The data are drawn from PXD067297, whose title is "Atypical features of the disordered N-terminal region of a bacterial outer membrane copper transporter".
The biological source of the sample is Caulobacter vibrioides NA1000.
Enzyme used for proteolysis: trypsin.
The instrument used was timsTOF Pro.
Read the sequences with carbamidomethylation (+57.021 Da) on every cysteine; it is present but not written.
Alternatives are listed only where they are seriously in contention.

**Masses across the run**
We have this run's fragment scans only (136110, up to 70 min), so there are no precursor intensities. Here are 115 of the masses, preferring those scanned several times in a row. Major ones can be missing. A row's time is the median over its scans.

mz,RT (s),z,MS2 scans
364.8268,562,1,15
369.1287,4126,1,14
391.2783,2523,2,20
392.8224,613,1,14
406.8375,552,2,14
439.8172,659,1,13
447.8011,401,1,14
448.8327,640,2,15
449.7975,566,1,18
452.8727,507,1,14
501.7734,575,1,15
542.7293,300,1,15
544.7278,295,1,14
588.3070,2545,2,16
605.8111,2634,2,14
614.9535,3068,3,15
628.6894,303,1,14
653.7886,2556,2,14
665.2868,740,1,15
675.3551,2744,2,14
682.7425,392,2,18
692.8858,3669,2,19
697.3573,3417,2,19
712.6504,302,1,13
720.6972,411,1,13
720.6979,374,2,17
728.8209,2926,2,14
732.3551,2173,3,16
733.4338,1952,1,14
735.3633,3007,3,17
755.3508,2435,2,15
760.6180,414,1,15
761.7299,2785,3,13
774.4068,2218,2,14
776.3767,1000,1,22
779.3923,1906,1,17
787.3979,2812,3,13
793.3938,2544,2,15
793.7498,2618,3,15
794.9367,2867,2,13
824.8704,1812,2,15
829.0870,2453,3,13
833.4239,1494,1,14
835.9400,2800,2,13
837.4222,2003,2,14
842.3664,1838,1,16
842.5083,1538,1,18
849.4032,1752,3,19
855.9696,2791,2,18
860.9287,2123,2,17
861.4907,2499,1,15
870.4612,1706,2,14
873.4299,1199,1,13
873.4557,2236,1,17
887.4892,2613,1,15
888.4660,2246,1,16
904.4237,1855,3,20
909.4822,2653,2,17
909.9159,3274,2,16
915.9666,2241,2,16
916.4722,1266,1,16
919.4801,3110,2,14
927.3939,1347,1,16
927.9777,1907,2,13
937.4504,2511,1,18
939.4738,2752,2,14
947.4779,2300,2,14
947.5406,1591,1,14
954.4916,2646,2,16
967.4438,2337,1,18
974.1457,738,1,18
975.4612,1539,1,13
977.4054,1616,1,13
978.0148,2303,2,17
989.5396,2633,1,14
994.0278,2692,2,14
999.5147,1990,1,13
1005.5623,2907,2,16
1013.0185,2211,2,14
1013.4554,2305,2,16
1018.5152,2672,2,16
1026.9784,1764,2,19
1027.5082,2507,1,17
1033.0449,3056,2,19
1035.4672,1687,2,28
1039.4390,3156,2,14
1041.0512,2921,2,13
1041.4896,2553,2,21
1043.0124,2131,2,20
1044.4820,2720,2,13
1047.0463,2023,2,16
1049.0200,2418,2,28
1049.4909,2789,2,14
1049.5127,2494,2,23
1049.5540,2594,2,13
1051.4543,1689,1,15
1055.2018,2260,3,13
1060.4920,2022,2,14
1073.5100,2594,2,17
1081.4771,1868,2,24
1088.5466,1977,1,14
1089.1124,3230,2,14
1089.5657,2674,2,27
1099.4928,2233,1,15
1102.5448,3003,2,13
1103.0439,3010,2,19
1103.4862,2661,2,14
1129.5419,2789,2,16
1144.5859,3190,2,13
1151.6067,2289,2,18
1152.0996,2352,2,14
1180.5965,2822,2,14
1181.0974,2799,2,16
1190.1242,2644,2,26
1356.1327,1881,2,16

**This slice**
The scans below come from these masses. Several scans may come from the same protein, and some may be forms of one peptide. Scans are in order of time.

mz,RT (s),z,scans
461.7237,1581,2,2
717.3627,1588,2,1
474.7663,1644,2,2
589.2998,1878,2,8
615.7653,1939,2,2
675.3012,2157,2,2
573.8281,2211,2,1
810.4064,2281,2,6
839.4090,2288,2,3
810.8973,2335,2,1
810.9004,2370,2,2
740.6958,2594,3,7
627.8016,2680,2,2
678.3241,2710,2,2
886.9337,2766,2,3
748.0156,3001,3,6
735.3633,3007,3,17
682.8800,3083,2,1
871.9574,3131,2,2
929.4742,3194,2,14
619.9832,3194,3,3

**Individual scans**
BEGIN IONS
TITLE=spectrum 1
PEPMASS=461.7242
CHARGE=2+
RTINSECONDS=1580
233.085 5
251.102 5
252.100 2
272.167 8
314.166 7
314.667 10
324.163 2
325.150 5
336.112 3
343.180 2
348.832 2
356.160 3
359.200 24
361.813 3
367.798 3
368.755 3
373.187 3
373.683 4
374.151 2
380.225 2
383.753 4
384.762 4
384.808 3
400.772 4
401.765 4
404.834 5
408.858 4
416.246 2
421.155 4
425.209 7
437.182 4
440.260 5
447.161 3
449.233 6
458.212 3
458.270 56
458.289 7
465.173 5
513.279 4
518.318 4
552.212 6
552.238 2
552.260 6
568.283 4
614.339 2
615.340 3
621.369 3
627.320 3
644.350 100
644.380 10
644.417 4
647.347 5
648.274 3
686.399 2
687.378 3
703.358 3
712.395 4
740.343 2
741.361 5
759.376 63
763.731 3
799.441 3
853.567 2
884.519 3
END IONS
Sequences that fit:
- YDWVSPR: firm, 99%
Assigned peaks:
a2	251.102
y2	272.167
y5-NH3^2+	314.166
y3	359.200
int. WVS	373.187
a3	437.182
y4-H2O	440.260
b3-H2O	447.161
y4	458.270
b3	465.173
y5-NH3	627.320
y5	644.350
y6-H2O	741.361
y6	759.376

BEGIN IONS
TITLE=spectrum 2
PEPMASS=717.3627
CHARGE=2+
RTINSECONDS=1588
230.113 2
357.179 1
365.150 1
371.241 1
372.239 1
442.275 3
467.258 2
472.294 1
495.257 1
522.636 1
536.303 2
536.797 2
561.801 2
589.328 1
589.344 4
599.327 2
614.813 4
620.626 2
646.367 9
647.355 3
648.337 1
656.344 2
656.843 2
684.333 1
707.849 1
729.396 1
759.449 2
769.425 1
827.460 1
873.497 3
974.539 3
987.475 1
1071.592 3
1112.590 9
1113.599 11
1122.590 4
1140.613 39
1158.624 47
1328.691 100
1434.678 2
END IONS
Sequences that fit:
- GSMSPTNIGFAPVR: firm, 99%
Assigned peaks:
y3	371.241
y4	442.275
y10^2+	536.303
y5	589.344
y6	646.367
y7	759.449
y8	873.497
y9	974.539
y10	1071.592
y11-H2O	1140.613
y11	1158.624

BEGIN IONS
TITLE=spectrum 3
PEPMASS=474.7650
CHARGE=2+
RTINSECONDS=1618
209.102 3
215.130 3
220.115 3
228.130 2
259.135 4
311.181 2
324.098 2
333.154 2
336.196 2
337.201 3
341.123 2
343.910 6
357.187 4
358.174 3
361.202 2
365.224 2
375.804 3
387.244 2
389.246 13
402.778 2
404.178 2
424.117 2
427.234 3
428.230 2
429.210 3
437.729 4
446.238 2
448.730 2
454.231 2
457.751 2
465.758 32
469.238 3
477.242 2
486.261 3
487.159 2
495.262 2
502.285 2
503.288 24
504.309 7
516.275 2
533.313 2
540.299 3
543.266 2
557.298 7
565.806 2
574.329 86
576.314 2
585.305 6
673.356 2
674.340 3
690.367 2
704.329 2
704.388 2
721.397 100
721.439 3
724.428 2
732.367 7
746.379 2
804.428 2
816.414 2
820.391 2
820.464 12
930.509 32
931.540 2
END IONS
Sequences that fit:
- QVFANLTR: firm, 99%
Assigned peaks:
y2-NH3	259.135
int. FAN	333.154
b3-H2O	357.187
b3-NH3	358.174
y6^2+	361.202
y3	389.246
b4-H2O	428.230
b4-NH3	429.210
b4	446.238
parent-H2O^2+	465.758
y4-NH3	486.261
y4	503.288
y5-NH3	557.298
y5	574.329
y6	721.397
y7	820.464

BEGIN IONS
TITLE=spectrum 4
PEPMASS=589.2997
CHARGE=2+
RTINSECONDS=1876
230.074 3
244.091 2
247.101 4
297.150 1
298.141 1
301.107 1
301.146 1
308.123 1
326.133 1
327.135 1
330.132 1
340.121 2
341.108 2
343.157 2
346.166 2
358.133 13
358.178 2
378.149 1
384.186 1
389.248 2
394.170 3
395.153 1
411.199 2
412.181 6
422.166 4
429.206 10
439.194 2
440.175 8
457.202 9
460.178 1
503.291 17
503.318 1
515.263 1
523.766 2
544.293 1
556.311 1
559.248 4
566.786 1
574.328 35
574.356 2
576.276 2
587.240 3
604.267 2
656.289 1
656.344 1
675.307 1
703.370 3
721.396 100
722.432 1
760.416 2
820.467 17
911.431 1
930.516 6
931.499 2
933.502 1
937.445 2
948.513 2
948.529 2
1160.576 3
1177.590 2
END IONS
Against scan 3, this peptide measures about 229.07 Da heavier. Shared peaks include scan 3's y3, y4, y5, y6 and y7. Shifted by that mass: scan 3's b4 to 675.307 (b7 here).
Sequences that fit:
- GGDQVFANLTR: firm, 99%
Assigned peaks:
b3	230.074
int. DQ	244.091
b4-H2O	340.121
b4-NH3	341.108
int. DQV	343.157
b4	358.133
y3	389.248
a5	429.206
b5-H2O	439.194
b5-NH3	440.175
b5	457.202
y4	503.291
y9-NH3^2+	523.766
y5-H2O	556.311
y5	574.328
a6	576.276
b6-NH3	587.240
b6	604.267
b7	675.307
y6	721.396
y7	820.467
y8-H2O	930.516
y8-NH3	931.499
y8	948.529
parent	1177.590

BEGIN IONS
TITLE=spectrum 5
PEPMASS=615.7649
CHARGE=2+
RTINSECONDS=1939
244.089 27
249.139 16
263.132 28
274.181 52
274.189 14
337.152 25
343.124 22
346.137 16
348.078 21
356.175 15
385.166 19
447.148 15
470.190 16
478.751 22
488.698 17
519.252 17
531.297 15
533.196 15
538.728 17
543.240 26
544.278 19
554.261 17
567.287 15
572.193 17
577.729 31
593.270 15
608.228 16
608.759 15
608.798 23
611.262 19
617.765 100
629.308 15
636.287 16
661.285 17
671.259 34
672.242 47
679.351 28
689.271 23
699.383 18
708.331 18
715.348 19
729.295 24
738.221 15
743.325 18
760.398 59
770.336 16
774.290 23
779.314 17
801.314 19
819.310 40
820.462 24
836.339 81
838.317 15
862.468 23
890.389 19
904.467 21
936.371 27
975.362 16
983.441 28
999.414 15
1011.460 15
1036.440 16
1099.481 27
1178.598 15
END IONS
Sequences that fit:
- SGDLDSNFYVN: fair, 65%
- other: speculative, 35%
Assigned peaks:
b5-H2O	470.190
b7-H2O	671.259
b7-NH3	672.242
b7	689.271
y6	743.325
b8-NH3	819.310
b8	836.339
b9	999.414

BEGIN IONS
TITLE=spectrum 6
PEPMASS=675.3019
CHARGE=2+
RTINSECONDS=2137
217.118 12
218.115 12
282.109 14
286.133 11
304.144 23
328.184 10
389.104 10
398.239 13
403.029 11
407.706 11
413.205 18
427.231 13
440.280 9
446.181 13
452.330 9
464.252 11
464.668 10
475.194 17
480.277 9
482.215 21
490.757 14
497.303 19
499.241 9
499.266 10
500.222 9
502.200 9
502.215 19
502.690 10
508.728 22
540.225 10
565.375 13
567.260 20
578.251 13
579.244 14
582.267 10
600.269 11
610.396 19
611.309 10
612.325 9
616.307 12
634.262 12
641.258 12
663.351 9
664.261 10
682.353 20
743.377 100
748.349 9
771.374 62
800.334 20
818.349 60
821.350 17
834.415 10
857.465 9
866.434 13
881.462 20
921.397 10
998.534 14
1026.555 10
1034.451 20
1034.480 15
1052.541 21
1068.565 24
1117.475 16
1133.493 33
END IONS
Sequences that fit:
- SVEPPNFGSMSPT: tentative, 50%
- other: tentative, 50%
Assigned peaks:
y2	217.118
b4	413.205
y6	579.244
a7	743.377
b7	771.374
y10	1034.451
b11	1133.493

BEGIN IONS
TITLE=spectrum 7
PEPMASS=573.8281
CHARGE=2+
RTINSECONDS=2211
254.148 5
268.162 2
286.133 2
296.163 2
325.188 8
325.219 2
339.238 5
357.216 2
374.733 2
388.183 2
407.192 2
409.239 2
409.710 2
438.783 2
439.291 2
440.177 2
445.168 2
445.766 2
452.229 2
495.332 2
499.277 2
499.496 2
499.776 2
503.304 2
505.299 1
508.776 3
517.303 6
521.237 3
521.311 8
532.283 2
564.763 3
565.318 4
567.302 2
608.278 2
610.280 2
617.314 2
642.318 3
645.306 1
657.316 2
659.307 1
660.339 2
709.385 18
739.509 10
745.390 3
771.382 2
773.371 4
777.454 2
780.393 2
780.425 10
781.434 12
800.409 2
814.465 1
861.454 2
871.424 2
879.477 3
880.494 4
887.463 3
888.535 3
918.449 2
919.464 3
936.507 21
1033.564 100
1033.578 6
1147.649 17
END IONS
Sequences that fit:
- IPGVASTFNLK: firm, 99%
Assigned peaks:
int. PGV	254.148
b3	268.162
int. PGVA	325.188
y3-NH3	357.216
int. ASTF	407.192
y10-NH3^2+	508.776
y4	521.311
parent-NH3^2+	565.318
y6	709.385
y7	780.425
y8	879.477
b9	887.463
y9	936.507
y10	1033.564

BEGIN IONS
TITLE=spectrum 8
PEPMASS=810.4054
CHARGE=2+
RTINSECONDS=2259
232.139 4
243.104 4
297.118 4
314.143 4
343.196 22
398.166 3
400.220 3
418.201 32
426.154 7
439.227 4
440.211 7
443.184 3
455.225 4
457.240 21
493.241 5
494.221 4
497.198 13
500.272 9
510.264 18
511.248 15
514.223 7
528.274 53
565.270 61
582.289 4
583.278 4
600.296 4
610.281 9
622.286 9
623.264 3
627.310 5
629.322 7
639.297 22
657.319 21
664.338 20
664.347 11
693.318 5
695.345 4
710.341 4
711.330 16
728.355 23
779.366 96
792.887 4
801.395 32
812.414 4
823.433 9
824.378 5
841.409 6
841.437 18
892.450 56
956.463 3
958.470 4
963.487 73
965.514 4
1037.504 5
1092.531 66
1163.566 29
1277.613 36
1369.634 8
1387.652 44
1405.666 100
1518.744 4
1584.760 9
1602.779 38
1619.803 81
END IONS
Sequences that fit:
- TLQNAEAIDVFGEGR: firm, 99%
Assigned peaks:
y2	232.139
int. QNA	314.143
b3	343.196
y4	418.201
b4-H2O	439.227
b4-NH3	440.211
int. QNAE	443.184
b4	457.240
b5-H2O	510.264
b5-NH3	511.248
b5	528.274
y5	565.270
y11^2+	582.289
a6	629.322
b6	657.319
y6	664.338
b7-H2O	710.341
b7-NH3	711.330
b7	728.355
y7	779.366
parent-H2O^2+	801.395
b8-H2O	823.433
b8	841.437
y8	892.450
b9	956.463
y9	963.487
y10	1092.531
y11	1163.566
y12	1277.613
y13-H2O	1387.652
y13	1405.666
y14	1518.744
parent	1619.803

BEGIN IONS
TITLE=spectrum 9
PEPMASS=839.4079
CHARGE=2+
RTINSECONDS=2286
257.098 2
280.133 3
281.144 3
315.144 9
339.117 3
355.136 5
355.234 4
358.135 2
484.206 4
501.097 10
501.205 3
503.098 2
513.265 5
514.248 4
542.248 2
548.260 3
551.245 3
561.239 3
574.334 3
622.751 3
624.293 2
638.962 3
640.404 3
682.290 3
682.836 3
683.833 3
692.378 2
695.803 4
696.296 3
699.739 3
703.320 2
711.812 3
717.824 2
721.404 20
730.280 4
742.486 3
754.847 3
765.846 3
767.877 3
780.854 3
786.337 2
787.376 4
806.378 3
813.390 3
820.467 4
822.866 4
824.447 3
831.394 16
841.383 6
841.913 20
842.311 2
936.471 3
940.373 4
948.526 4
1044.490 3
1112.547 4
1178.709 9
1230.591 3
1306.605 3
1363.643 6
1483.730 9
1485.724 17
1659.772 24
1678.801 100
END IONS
Compared with scan 4, the neutral mass is about 500.22 Da heavier. Recurring here: that scan's y5, y6, y7 and y8. Shifted by that mass: that scan's b3 to 730.280 (b7 here).
Sequences that fit:
- WQGEGGDQVFANLTR: good, 85%
- other: speculative, 15%
Assigned peaks:
b2	315.144
b3-NH3	355.136
b4	501.205
y5	574.334
y6	721.404
b7	730.280
y7	820.467
b9-NH3	940.373
y8	948.526
y13	1363.643

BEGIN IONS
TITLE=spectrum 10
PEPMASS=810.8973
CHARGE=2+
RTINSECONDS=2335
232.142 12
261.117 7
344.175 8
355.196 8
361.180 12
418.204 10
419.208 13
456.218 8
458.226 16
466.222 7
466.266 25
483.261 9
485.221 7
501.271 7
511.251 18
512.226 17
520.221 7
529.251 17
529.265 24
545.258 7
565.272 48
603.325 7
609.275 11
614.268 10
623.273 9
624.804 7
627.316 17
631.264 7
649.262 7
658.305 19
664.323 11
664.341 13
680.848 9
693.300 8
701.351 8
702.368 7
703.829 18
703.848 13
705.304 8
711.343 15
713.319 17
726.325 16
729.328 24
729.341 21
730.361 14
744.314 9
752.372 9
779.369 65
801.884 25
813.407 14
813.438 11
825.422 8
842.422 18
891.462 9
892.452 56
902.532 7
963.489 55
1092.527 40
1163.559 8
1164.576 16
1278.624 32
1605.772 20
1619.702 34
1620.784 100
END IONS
Compared with scan 8, the neutral mass is about 0.98 Da heavier. Shared peaks include scan 8's y4, y5, y6, y7, y8, y9, y10 and y11. Moved by the same mass: scan 8's b4 to 458.226, b5 to 529.265, b6 to 658.305, b7 to 729.341, b8 to 842.422.
Sequences that fit:
- TLQ[+0.9840]NAEAIDVFGEGR: good, 90%
- TLQN[+0.9840]AEAIDVFGEGR: speculative, 5%
Assigned peaks under the best match:
y2	232.142
y3	361.180
y4	418.204
b4	458.226
b5-H2O	511.251
b5	529.265
y5	565.272
b6	658.305
y6	664.341
a7	701.351
y13^2+	703.829
b7	729.341
y7	779.369
parent-H2O^2+	801.884
b8	842.422
y8	892.452
y9	963.489
y10	1092.527
y11	1163.559
parent	1620.784

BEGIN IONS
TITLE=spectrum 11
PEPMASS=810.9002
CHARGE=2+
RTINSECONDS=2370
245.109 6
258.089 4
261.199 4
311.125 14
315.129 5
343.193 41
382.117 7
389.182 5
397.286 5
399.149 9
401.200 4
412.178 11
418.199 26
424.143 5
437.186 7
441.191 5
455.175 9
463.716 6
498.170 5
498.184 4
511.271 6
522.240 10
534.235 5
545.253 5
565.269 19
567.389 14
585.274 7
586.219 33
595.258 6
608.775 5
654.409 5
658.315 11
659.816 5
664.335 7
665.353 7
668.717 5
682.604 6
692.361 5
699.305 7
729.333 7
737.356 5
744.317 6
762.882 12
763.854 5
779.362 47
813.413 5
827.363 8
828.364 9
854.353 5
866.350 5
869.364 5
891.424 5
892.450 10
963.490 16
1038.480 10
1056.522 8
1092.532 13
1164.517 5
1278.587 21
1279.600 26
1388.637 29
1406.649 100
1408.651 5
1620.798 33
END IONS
Same precursor as scan 10. A modification may sit on another residue here, which would move the fragments between the two sites. Shared peaks include scan 10's b7, y4, y5, y6, y7, y8, y9 and y10.
Sequences that fit:
- TLQN[+0.9840]AEAIDVFGEGR: good, 95%
Assigned peaks:
int. QN[+0.9840]A	315.129
b3	343.193
y4	418.199
b4-NH3	441.191
y5	565.269
b6	658.315
y6	664.335
b7	729.333
y7	779.362
y8	892.450
y9	963.490
b10	1056.522
y10	1092.532
y12	1278.587
y12 M+1	1279.600
y13-H2O	1388.637
y13	1406.649

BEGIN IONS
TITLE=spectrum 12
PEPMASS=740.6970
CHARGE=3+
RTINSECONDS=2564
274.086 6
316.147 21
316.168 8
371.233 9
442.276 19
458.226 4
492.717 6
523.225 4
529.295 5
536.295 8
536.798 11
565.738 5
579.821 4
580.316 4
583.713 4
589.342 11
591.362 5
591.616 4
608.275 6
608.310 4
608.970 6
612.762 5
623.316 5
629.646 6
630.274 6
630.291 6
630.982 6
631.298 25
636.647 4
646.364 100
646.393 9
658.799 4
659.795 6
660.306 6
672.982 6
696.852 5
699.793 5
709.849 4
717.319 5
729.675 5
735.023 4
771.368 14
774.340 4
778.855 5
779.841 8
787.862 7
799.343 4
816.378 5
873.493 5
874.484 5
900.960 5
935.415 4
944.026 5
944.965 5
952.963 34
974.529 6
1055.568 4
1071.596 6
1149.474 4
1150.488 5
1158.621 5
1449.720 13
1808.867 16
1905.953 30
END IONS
Relative to scan 2, the neutral mass is about 786.36 Da heavier. The peaks in common include that scan's y4, y5, y6, y8, y9, y10, y10^2+ and y11.
Sequences that fit:
- SVEPPNFGSM[+15.9949]SPTNIGFAPVR: firm, 99%
Assigned peaks:
b3	316.147
y3	371.233
y4	442.276
y10^2+	536.295
y11^2+	579.821
y5	589.342
y6	646.364
y13^2+	696.852
parent-NH3^3+	735.023
b7	771.368
y8	873.493
y18^2+	952.963
y9	974.529
y10	1071.596
b11	1149.474
y11	1158.621
y14	1449.720

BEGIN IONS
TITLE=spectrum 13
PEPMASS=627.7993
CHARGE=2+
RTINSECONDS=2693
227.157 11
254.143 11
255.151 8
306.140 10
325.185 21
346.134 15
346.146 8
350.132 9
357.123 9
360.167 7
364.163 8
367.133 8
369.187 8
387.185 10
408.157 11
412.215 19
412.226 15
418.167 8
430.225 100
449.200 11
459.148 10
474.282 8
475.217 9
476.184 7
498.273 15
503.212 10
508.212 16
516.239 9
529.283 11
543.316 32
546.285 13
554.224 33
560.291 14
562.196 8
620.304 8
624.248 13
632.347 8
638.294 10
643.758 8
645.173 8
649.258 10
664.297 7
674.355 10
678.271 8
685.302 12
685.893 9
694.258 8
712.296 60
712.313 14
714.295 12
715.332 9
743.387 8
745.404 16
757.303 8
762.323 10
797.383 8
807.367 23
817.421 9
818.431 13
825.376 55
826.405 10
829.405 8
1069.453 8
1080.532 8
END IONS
Sequences that fit:
- DYQSFAIPGVAS: tentative, 45%
- other: tentative, 55%
Assigned peaks:
int. PGVA	325.185
y5-H2O	412.215
y5	430.225
b4-H2O	476.184
y6	543.316
b6	712.296
a7	797.383
b7-H2O	807.367
b7	825.376

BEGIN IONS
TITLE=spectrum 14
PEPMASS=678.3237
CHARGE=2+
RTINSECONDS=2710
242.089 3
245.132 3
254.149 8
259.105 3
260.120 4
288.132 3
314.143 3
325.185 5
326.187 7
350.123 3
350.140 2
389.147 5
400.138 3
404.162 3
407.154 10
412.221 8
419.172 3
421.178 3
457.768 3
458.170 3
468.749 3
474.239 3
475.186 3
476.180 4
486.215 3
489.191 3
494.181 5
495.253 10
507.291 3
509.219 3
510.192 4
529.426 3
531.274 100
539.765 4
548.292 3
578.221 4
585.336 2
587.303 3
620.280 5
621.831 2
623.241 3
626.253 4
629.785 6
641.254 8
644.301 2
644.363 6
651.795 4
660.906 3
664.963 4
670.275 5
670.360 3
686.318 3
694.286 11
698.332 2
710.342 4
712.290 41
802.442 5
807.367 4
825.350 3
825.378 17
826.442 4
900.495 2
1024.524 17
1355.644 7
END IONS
Sequences that fit:
- DYQSFAIPGVAST: good, 90%
Assigned peaks:
int. PGV	254.149
y3-H2O	260.120
int. PGVA	325.185
b3-H2O	389.147
b3	407.154
b4-H2O	476.180
b4	494.181
y6	531.274
b5-H2O	623.241
b5	641.254
y7	644.363
b6-H2O	694.286
b6	712.290
b7-H2O	807.367
b7	825.378
parent	1355.644

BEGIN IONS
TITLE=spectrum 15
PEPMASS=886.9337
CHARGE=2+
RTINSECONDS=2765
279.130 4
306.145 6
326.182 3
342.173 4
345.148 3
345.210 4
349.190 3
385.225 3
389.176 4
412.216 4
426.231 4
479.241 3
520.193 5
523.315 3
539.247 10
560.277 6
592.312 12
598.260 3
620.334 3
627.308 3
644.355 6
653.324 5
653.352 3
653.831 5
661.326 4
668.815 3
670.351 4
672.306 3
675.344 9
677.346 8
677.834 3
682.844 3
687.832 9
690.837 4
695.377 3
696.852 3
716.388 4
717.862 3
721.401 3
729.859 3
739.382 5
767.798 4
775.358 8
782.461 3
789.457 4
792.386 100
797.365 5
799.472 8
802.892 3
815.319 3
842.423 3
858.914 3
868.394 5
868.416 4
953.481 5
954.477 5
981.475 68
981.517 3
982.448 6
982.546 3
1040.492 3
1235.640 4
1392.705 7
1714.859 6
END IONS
Sequences that fit:
- RDYQSFAIPGVASTFN: fair, 75%
- other: speculative, 25%
Assigned peaks:
int. SFA	306.145
y5	539.247
b12^2+	653.324
b12^2+ M+1	653.831
b13-H2O^2+	687.832
b13^2+	696.852
y8-NH3	775.358
y8	792.386
b6	797.365
b7	868.394
a8	953.481
a8 M+1	954.477
b8	981.475
b13	1392.705

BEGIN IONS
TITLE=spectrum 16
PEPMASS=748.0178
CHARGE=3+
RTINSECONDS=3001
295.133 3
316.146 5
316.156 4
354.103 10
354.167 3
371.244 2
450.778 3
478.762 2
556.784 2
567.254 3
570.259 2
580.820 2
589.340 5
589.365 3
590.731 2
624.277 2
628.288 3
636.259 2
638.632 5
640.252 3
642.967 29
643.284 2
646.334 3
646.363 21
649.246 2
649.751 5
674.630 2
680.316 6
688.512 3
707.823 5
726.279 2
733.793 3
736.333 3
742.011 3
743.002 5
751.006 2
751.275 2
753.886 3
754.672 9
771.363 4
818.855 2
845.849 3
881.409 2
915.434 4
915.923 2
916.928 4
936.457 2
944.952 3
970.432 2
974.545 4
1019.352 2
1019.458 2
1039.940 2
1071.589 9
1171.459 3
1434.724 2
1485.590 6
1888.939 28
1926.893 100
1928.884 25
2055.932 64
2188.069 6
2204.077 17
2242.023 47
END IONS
Sequences that fit: unidentified

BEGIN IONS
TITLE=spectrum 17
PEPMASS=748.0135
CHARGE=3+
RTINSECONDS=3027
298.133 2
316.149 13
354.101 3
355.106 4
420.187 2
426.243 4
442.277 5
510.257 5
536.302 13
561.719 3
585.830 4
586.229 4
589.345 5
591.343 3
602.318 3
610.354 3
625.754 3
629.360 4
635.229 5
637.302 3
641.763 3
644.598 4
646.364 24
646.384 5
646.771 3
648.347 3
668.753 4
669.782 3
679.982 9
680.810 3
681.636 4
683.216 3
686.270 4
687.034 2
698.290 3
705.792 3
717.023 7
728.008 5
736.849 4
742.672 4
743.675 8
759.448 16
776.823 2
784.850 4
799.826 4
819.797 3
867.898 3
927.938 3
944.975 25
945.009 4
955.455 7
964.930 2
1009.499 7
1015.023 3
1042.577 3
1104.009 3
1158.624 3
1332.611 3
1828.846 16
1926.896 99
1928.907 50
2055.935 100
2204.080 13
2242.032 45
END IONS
Sequences that fit:
- SVEPPNFGSMSPTNIGFAPVR and a calcium ion in place of two protons (+37.947 Da), position not fixed by the fragments: tentative, 40%
- other: tentative, 60%
Assigned peaks:
b3	354.101
y4	442.277
y10^2+	536.302
y5	589.345
y6	646.364
y7	759.448
y18^2+	944.975
y11	1158.624
y19	2055.935
parent	2242.032

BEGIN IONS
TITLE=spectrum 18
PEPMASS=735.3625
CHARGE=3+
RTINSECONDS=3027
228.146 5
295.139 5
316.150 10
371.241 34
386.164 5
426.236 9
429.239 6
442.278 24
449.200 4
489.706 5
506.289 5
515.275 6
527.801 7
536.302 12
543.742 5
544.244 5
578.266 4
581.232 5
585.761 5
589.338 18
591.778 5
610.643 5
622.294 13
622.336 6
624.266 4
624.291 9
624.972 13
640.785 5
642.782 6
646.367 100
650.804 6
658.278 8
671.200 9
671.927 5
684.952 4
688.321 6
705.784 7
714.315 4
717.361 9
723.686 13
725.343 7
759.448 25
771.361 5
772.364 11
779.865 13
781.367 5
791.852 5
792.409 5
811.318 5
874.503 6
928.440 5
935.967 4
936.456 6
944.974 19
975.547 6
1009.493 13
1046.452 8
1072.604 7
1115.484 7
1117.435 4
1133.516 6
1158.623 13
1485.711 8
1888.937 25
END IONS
Relative to scan 12, the neutral mass is about 16.00 Da lighter. Recurring here: that scan's b3, b7, y3, y4, y5, y6, y10^2+ and y11. Moved by the same mass, divided by the ion's charge: that scan's y18^2+ to 944.974.
Sequences that fit:
- SVEPPNFGSMSPTNIGFAPVR: firm, 99%
Assigned peaks:
b3	316.150
y3	371.241
int. PTNI	426.236
y4	442.278
y10^2+	536.302
y5	589.338
b6	624.291
y6	646.367
y14^2+	717.361
y7	759.448
b7	771.361
y18-H2O^2+	935.967
y18-NH3^2+	936.456
y18^2+	944.974
y19^2+	1009.493
b10	1046.452
b11-H2O	1115.484
y11	1158.623
y18	1888.937

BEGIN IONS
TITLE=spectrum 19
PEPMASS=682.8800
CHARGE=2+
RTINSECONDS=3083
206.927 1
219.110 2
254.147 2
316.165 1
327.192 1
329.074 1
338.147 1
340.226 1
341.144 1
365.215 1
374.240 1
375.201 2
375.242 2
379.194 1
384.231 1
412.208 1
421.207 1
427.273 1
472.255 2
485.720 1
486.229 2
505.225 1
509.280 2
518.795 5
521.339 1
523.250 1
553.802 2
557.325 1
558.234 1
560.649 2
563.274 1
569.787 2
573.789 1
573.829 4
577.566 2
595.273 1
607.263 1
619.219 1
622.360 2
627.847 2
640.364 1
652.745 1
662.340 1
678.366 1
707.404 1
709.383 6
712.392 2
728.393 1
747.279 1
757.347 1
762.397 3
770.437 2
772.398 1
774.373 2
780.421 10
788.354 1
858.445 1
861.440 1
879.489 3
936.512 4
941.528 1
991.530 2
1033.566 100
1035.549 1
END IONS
Against scan 7, the neutral mass is about 218.10 Da heavier. The peaks in common include scan 7's y6, y7, y8, y9 and y10.
Sequences that fit:
- FAIPGVASTFNLK: firm, 99%
Assigned peaks:
b2	219.110
int. PGV	254.147
y3	374.240
int. FNL	375.201
y11^2+	573.829
y5	622.360
y6	709.383
y7	780.421
y8	879.489
y9	936.512
b10	991.530
y10	1033.566

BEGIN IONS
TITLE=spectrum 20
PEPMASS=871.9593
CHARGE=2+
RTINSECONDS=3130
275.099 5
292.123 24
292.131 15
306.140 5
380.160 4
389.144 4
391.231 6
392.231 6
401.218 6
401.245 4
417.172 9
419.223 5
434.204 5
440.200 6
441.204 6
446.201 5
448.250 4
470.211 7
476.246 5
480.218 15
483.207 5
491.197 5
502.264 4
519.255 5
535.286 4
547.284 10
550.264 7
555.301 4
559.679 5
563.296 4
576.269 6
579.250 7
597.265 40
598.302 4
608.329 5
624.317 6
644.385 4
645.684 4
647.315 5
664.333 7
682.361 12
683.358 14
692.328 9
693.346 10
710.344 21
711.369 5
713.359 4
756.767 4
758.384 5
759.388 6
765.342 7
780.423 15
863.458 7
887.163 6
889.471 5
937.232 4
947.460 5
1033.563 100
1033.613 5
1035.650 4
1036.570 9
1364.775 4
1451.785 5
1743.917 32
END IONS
Compared with scan 19, this peptide measures about 378.16 Da heavier. Recurring here: that scan's y7 and y10. Moved by the same mass: that scan's b2 to 597.265 (b5 here).
Sequences that fit:
- YQSFAIPGVASTFNLK: fair, 80%
- other: speculative, 20%
Assigned peaks:
b2-NH3	275.099
b2	292.131
int. QSFA	434.204
int. TFNL	476.246
b5-H2O	579.250
b5	597.265
b6	710.344
y7	780.423
y10	1033.563
y14	1451.785

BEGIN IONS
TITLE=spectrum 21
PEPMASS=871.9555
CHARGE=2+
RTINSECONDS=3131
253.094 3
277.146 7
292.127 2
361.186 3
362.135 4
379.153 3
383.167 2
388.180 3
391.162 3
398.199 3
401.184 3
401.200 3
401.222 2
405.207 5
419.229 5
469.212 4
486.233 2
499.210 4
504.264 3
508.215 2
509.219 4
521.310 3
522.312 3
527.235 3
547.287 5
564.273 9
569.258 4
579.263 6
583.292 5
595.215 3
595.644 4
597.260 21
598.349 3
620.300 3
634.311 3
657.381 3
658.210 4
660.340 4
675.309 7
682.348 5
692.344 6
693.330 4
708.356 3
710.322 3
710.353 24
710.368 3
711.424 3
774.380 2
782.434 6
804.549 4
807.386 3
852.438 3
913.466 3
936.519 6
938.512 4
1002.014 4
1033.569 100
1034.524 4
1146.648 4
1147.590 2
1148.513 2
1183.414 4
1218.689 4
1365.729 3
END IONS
Compared with scan 19, this peptide measures about 378.15 Da heavier. The peaks in common include scan 19's y9 and y10. Moved by the same mass: that scan's b2 to 597.260 (b5 here).
Sequences that fit:
- YQSFAIPGVASTFNLK: good, 90%
Assigned peaks:
b2	292.127
b3-NH3	362.135
int. SFAI	419.229
b4-H2O	508.215
y4	521.310
b5-H2O	579.263
b5	597.260
b6-H2O	692.344
b6-NH3	693.330
b6	710.353
y9	936.519
y10	1033.569
b10	1034.524
y11	1146.648

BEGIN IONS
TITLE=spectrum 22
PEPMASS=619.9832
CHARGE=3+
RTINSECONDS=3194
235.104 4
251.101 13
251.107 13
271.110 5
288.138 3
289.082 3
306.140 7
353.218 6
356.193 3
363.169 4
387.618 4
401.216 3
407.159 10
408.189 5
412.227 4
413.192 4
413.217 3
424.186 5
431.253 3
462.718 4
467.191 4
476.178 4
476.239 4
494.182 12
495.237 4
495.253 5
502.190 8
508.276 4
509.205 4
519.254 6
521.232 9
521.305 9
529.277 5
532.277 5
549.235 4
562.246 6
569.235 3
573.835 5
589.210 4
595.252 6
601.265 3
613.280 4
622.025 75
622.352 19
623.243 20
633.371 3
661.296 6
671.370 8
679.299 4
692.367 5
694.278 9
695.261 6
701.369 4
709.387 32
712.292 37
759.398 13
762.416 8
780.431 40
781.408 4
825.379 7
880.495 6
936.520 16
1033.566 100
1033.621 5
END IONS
Against scan 21, this peptide measures about 115.03 Da heavier. The peaks in common include that scan's y4, y9 and y10. Shifted by that mass: that scan's b2 to 407.159 (b3 here), b5 to 712.292 (b6 here), b6 to 825.379 (b7 here).
Sequences that fit:
- DYQSFAIPGVASTFNLK: firm, 99%
Assigned peaks:
a2	251.101
b3	407.159
y8-H2O^2+	431.253
b4-H2O	476.178
b4	494.182
y10-H2O^2+	508.276
y4	521.305
y11^2+	573.835
y5	622.352
b5-H2O	623.243
y6-NH3	692.367
b6-H2O	694.278
b6-NH3	695.261
y6	709.387
b6	712.292
y7-H2O	762.416
y7	780.431
y15-H2O^2+	781.408
b7	825.379
y9	936.520
y10	1033.566

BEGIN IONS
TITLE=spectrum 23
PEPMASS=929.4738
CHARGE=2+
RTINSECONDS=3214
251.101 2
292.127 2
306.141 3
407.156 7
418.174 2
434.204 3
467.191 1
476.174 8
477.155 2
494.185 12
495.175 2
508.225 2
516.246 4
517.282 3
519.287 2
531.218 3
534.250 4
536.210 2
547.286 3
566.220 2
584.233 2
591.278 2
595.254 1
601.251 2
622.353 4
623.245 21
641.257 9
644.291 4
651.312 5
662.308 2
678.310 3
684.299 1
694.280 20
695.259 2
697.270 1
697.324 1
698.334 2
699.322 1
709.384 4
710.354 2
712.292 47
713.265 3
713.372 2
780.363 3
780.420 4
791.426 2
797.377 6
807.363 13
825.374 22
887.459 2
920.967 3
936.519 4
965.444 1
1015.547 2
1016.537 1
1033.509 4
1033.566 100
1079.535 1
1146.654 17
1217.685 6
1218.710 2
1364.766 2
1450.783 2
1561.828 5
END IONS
Same neutral mass as scan 22, in a different charge state and at about the same time. Recurring here: that scan's b4, b6, b7, y5, y6, y7, y9 and y10.
Sequences that fit:
- DYQSFAIPGVASTFNLK: firm, 99%
Assigned peaks:
a2	251.101
int. YQ	292.127
b3	407.156
int. QSFA	434.204
b4-H2O	476.174
b4-NH3	477.155
b4	494.185
y10^2+	517.282
y5	622.353
b5-H2O	623.245
b5	641.257
a6	684.299
b6-H2O	694.280
b6-NH3	695.259
y6	709.384
b6	712.292
y7	780.420
a7	797.377
b7-H2O	807.363
b7	825.374
parent-NH3^2+	920.967
y9	936.519
y10-H2O	1015.547
y10-NH3	1016.537
y10	1033.566
y11	1146.654
y12	1217.685
y13	1364.766
y15-H2O	1561.828

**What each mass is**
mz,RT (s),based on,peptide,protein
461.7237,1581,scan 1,YDWVSPR,TonB dependent receptor (A0A0H3CDK2)
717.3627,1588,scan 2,GSMSPTNIGFAPVR,TonB dependent receptor (A0A0H3CDK2)
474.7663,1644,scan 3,QVFANLTR,TonB dependent receptor (A0A0H3CDK2)
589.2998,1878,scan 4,GGDQVFANLTR,TonB dependent receptor (A0A0H3CDK2)
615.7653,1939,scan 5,SGDLDSNFYVN (uncertain),"TonB dependent receptor (A0A0H3CDK2), if the peptide is right"
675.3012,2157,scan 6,SVEPPNFGSMSPT (only a guess),"TonB dependent receptor (A0A0H3CDK2), if the peptide is right"
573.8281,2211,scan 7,IPGVASTFNLK,TonB dependent receptor (A0A0H3CDK2)
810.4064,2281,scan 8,TLQNAEAIDVFGEGR,TonB dependent receptor (A0A0H3CDK2)
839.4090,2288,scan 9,WQGEGGDQVFANLTR,TonB dependent receptor (A0A0H3CDK2)
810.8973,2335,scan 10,TLQ[+0.9840]NAEAIDVFGEGR (site uncertain),TonB dependent receptor (A0A0H3CDK2)
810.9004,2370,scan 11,TLQN[+0.9840]AEAIDVFGEGR,TonB dependent receptor (A0A0H3CDK2)
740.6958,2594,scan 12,SVEPPNFGSM[+15.9949]SPTNIGFAPVR,TonB dependent receptor (A0A0H3CDK2)
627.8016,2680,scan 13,DYQSFAIPGVAS (only a guess),"TonB dependent receptor (A0A0H3CDK2), if the peptide is right"
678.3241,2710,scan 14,DYQSFAIPGVAST,TonB dependent receptor (A0A0H3CDK2)
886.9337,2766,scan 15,RDYQSFAIPGVASTFN (uncertain),"TonB dependent receptor (A0A0H3CDK2), if the peptide is right"
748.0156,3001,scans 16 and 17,"SVEPPNFGSMSPTNIGFAPVR, carrying a calcium ion in place of two protons (+37.947 Da) at an undetermined site (only a guess)","TonB dependent receptor (A0A0H3CDK2), if the peptide is right"
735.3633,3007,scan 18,SVEPPNFGSMSPTNIGFAPVR,TonB dependent receptor (A0A0H3CDK2)
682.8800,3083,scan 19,FAIPGVASTFNLK,TonB dependent receptor (A0A0H3CDK2)
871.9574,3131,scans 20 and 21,YQSFAIPGVASTFNLK,TonB dependent receptor (A0A0H3CDK2)
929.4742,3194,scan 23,DYQSFAIPGVASTFNLK,TonB dependent receptor (A0A0H3CDK2)
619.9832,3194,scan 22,DYQSFAIPGVASTFNLK,TonB dependent receptor (A0A0H3CDK2)

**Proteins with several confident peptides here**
- Scans 1, 2, 3, 4, 7, 8, 9, 10, 11, 12, 14, 18, 19, 21, 22 and 23: 12 peptides of TonB dependent receptor (CCNA_03615, A0A0H3CDK2). These scans cover residues 383-397, 418-434, 439-445 and 450-485 of its 686 residues. Scans 5, 6, 13, 15, 17 and 20 may belong here too.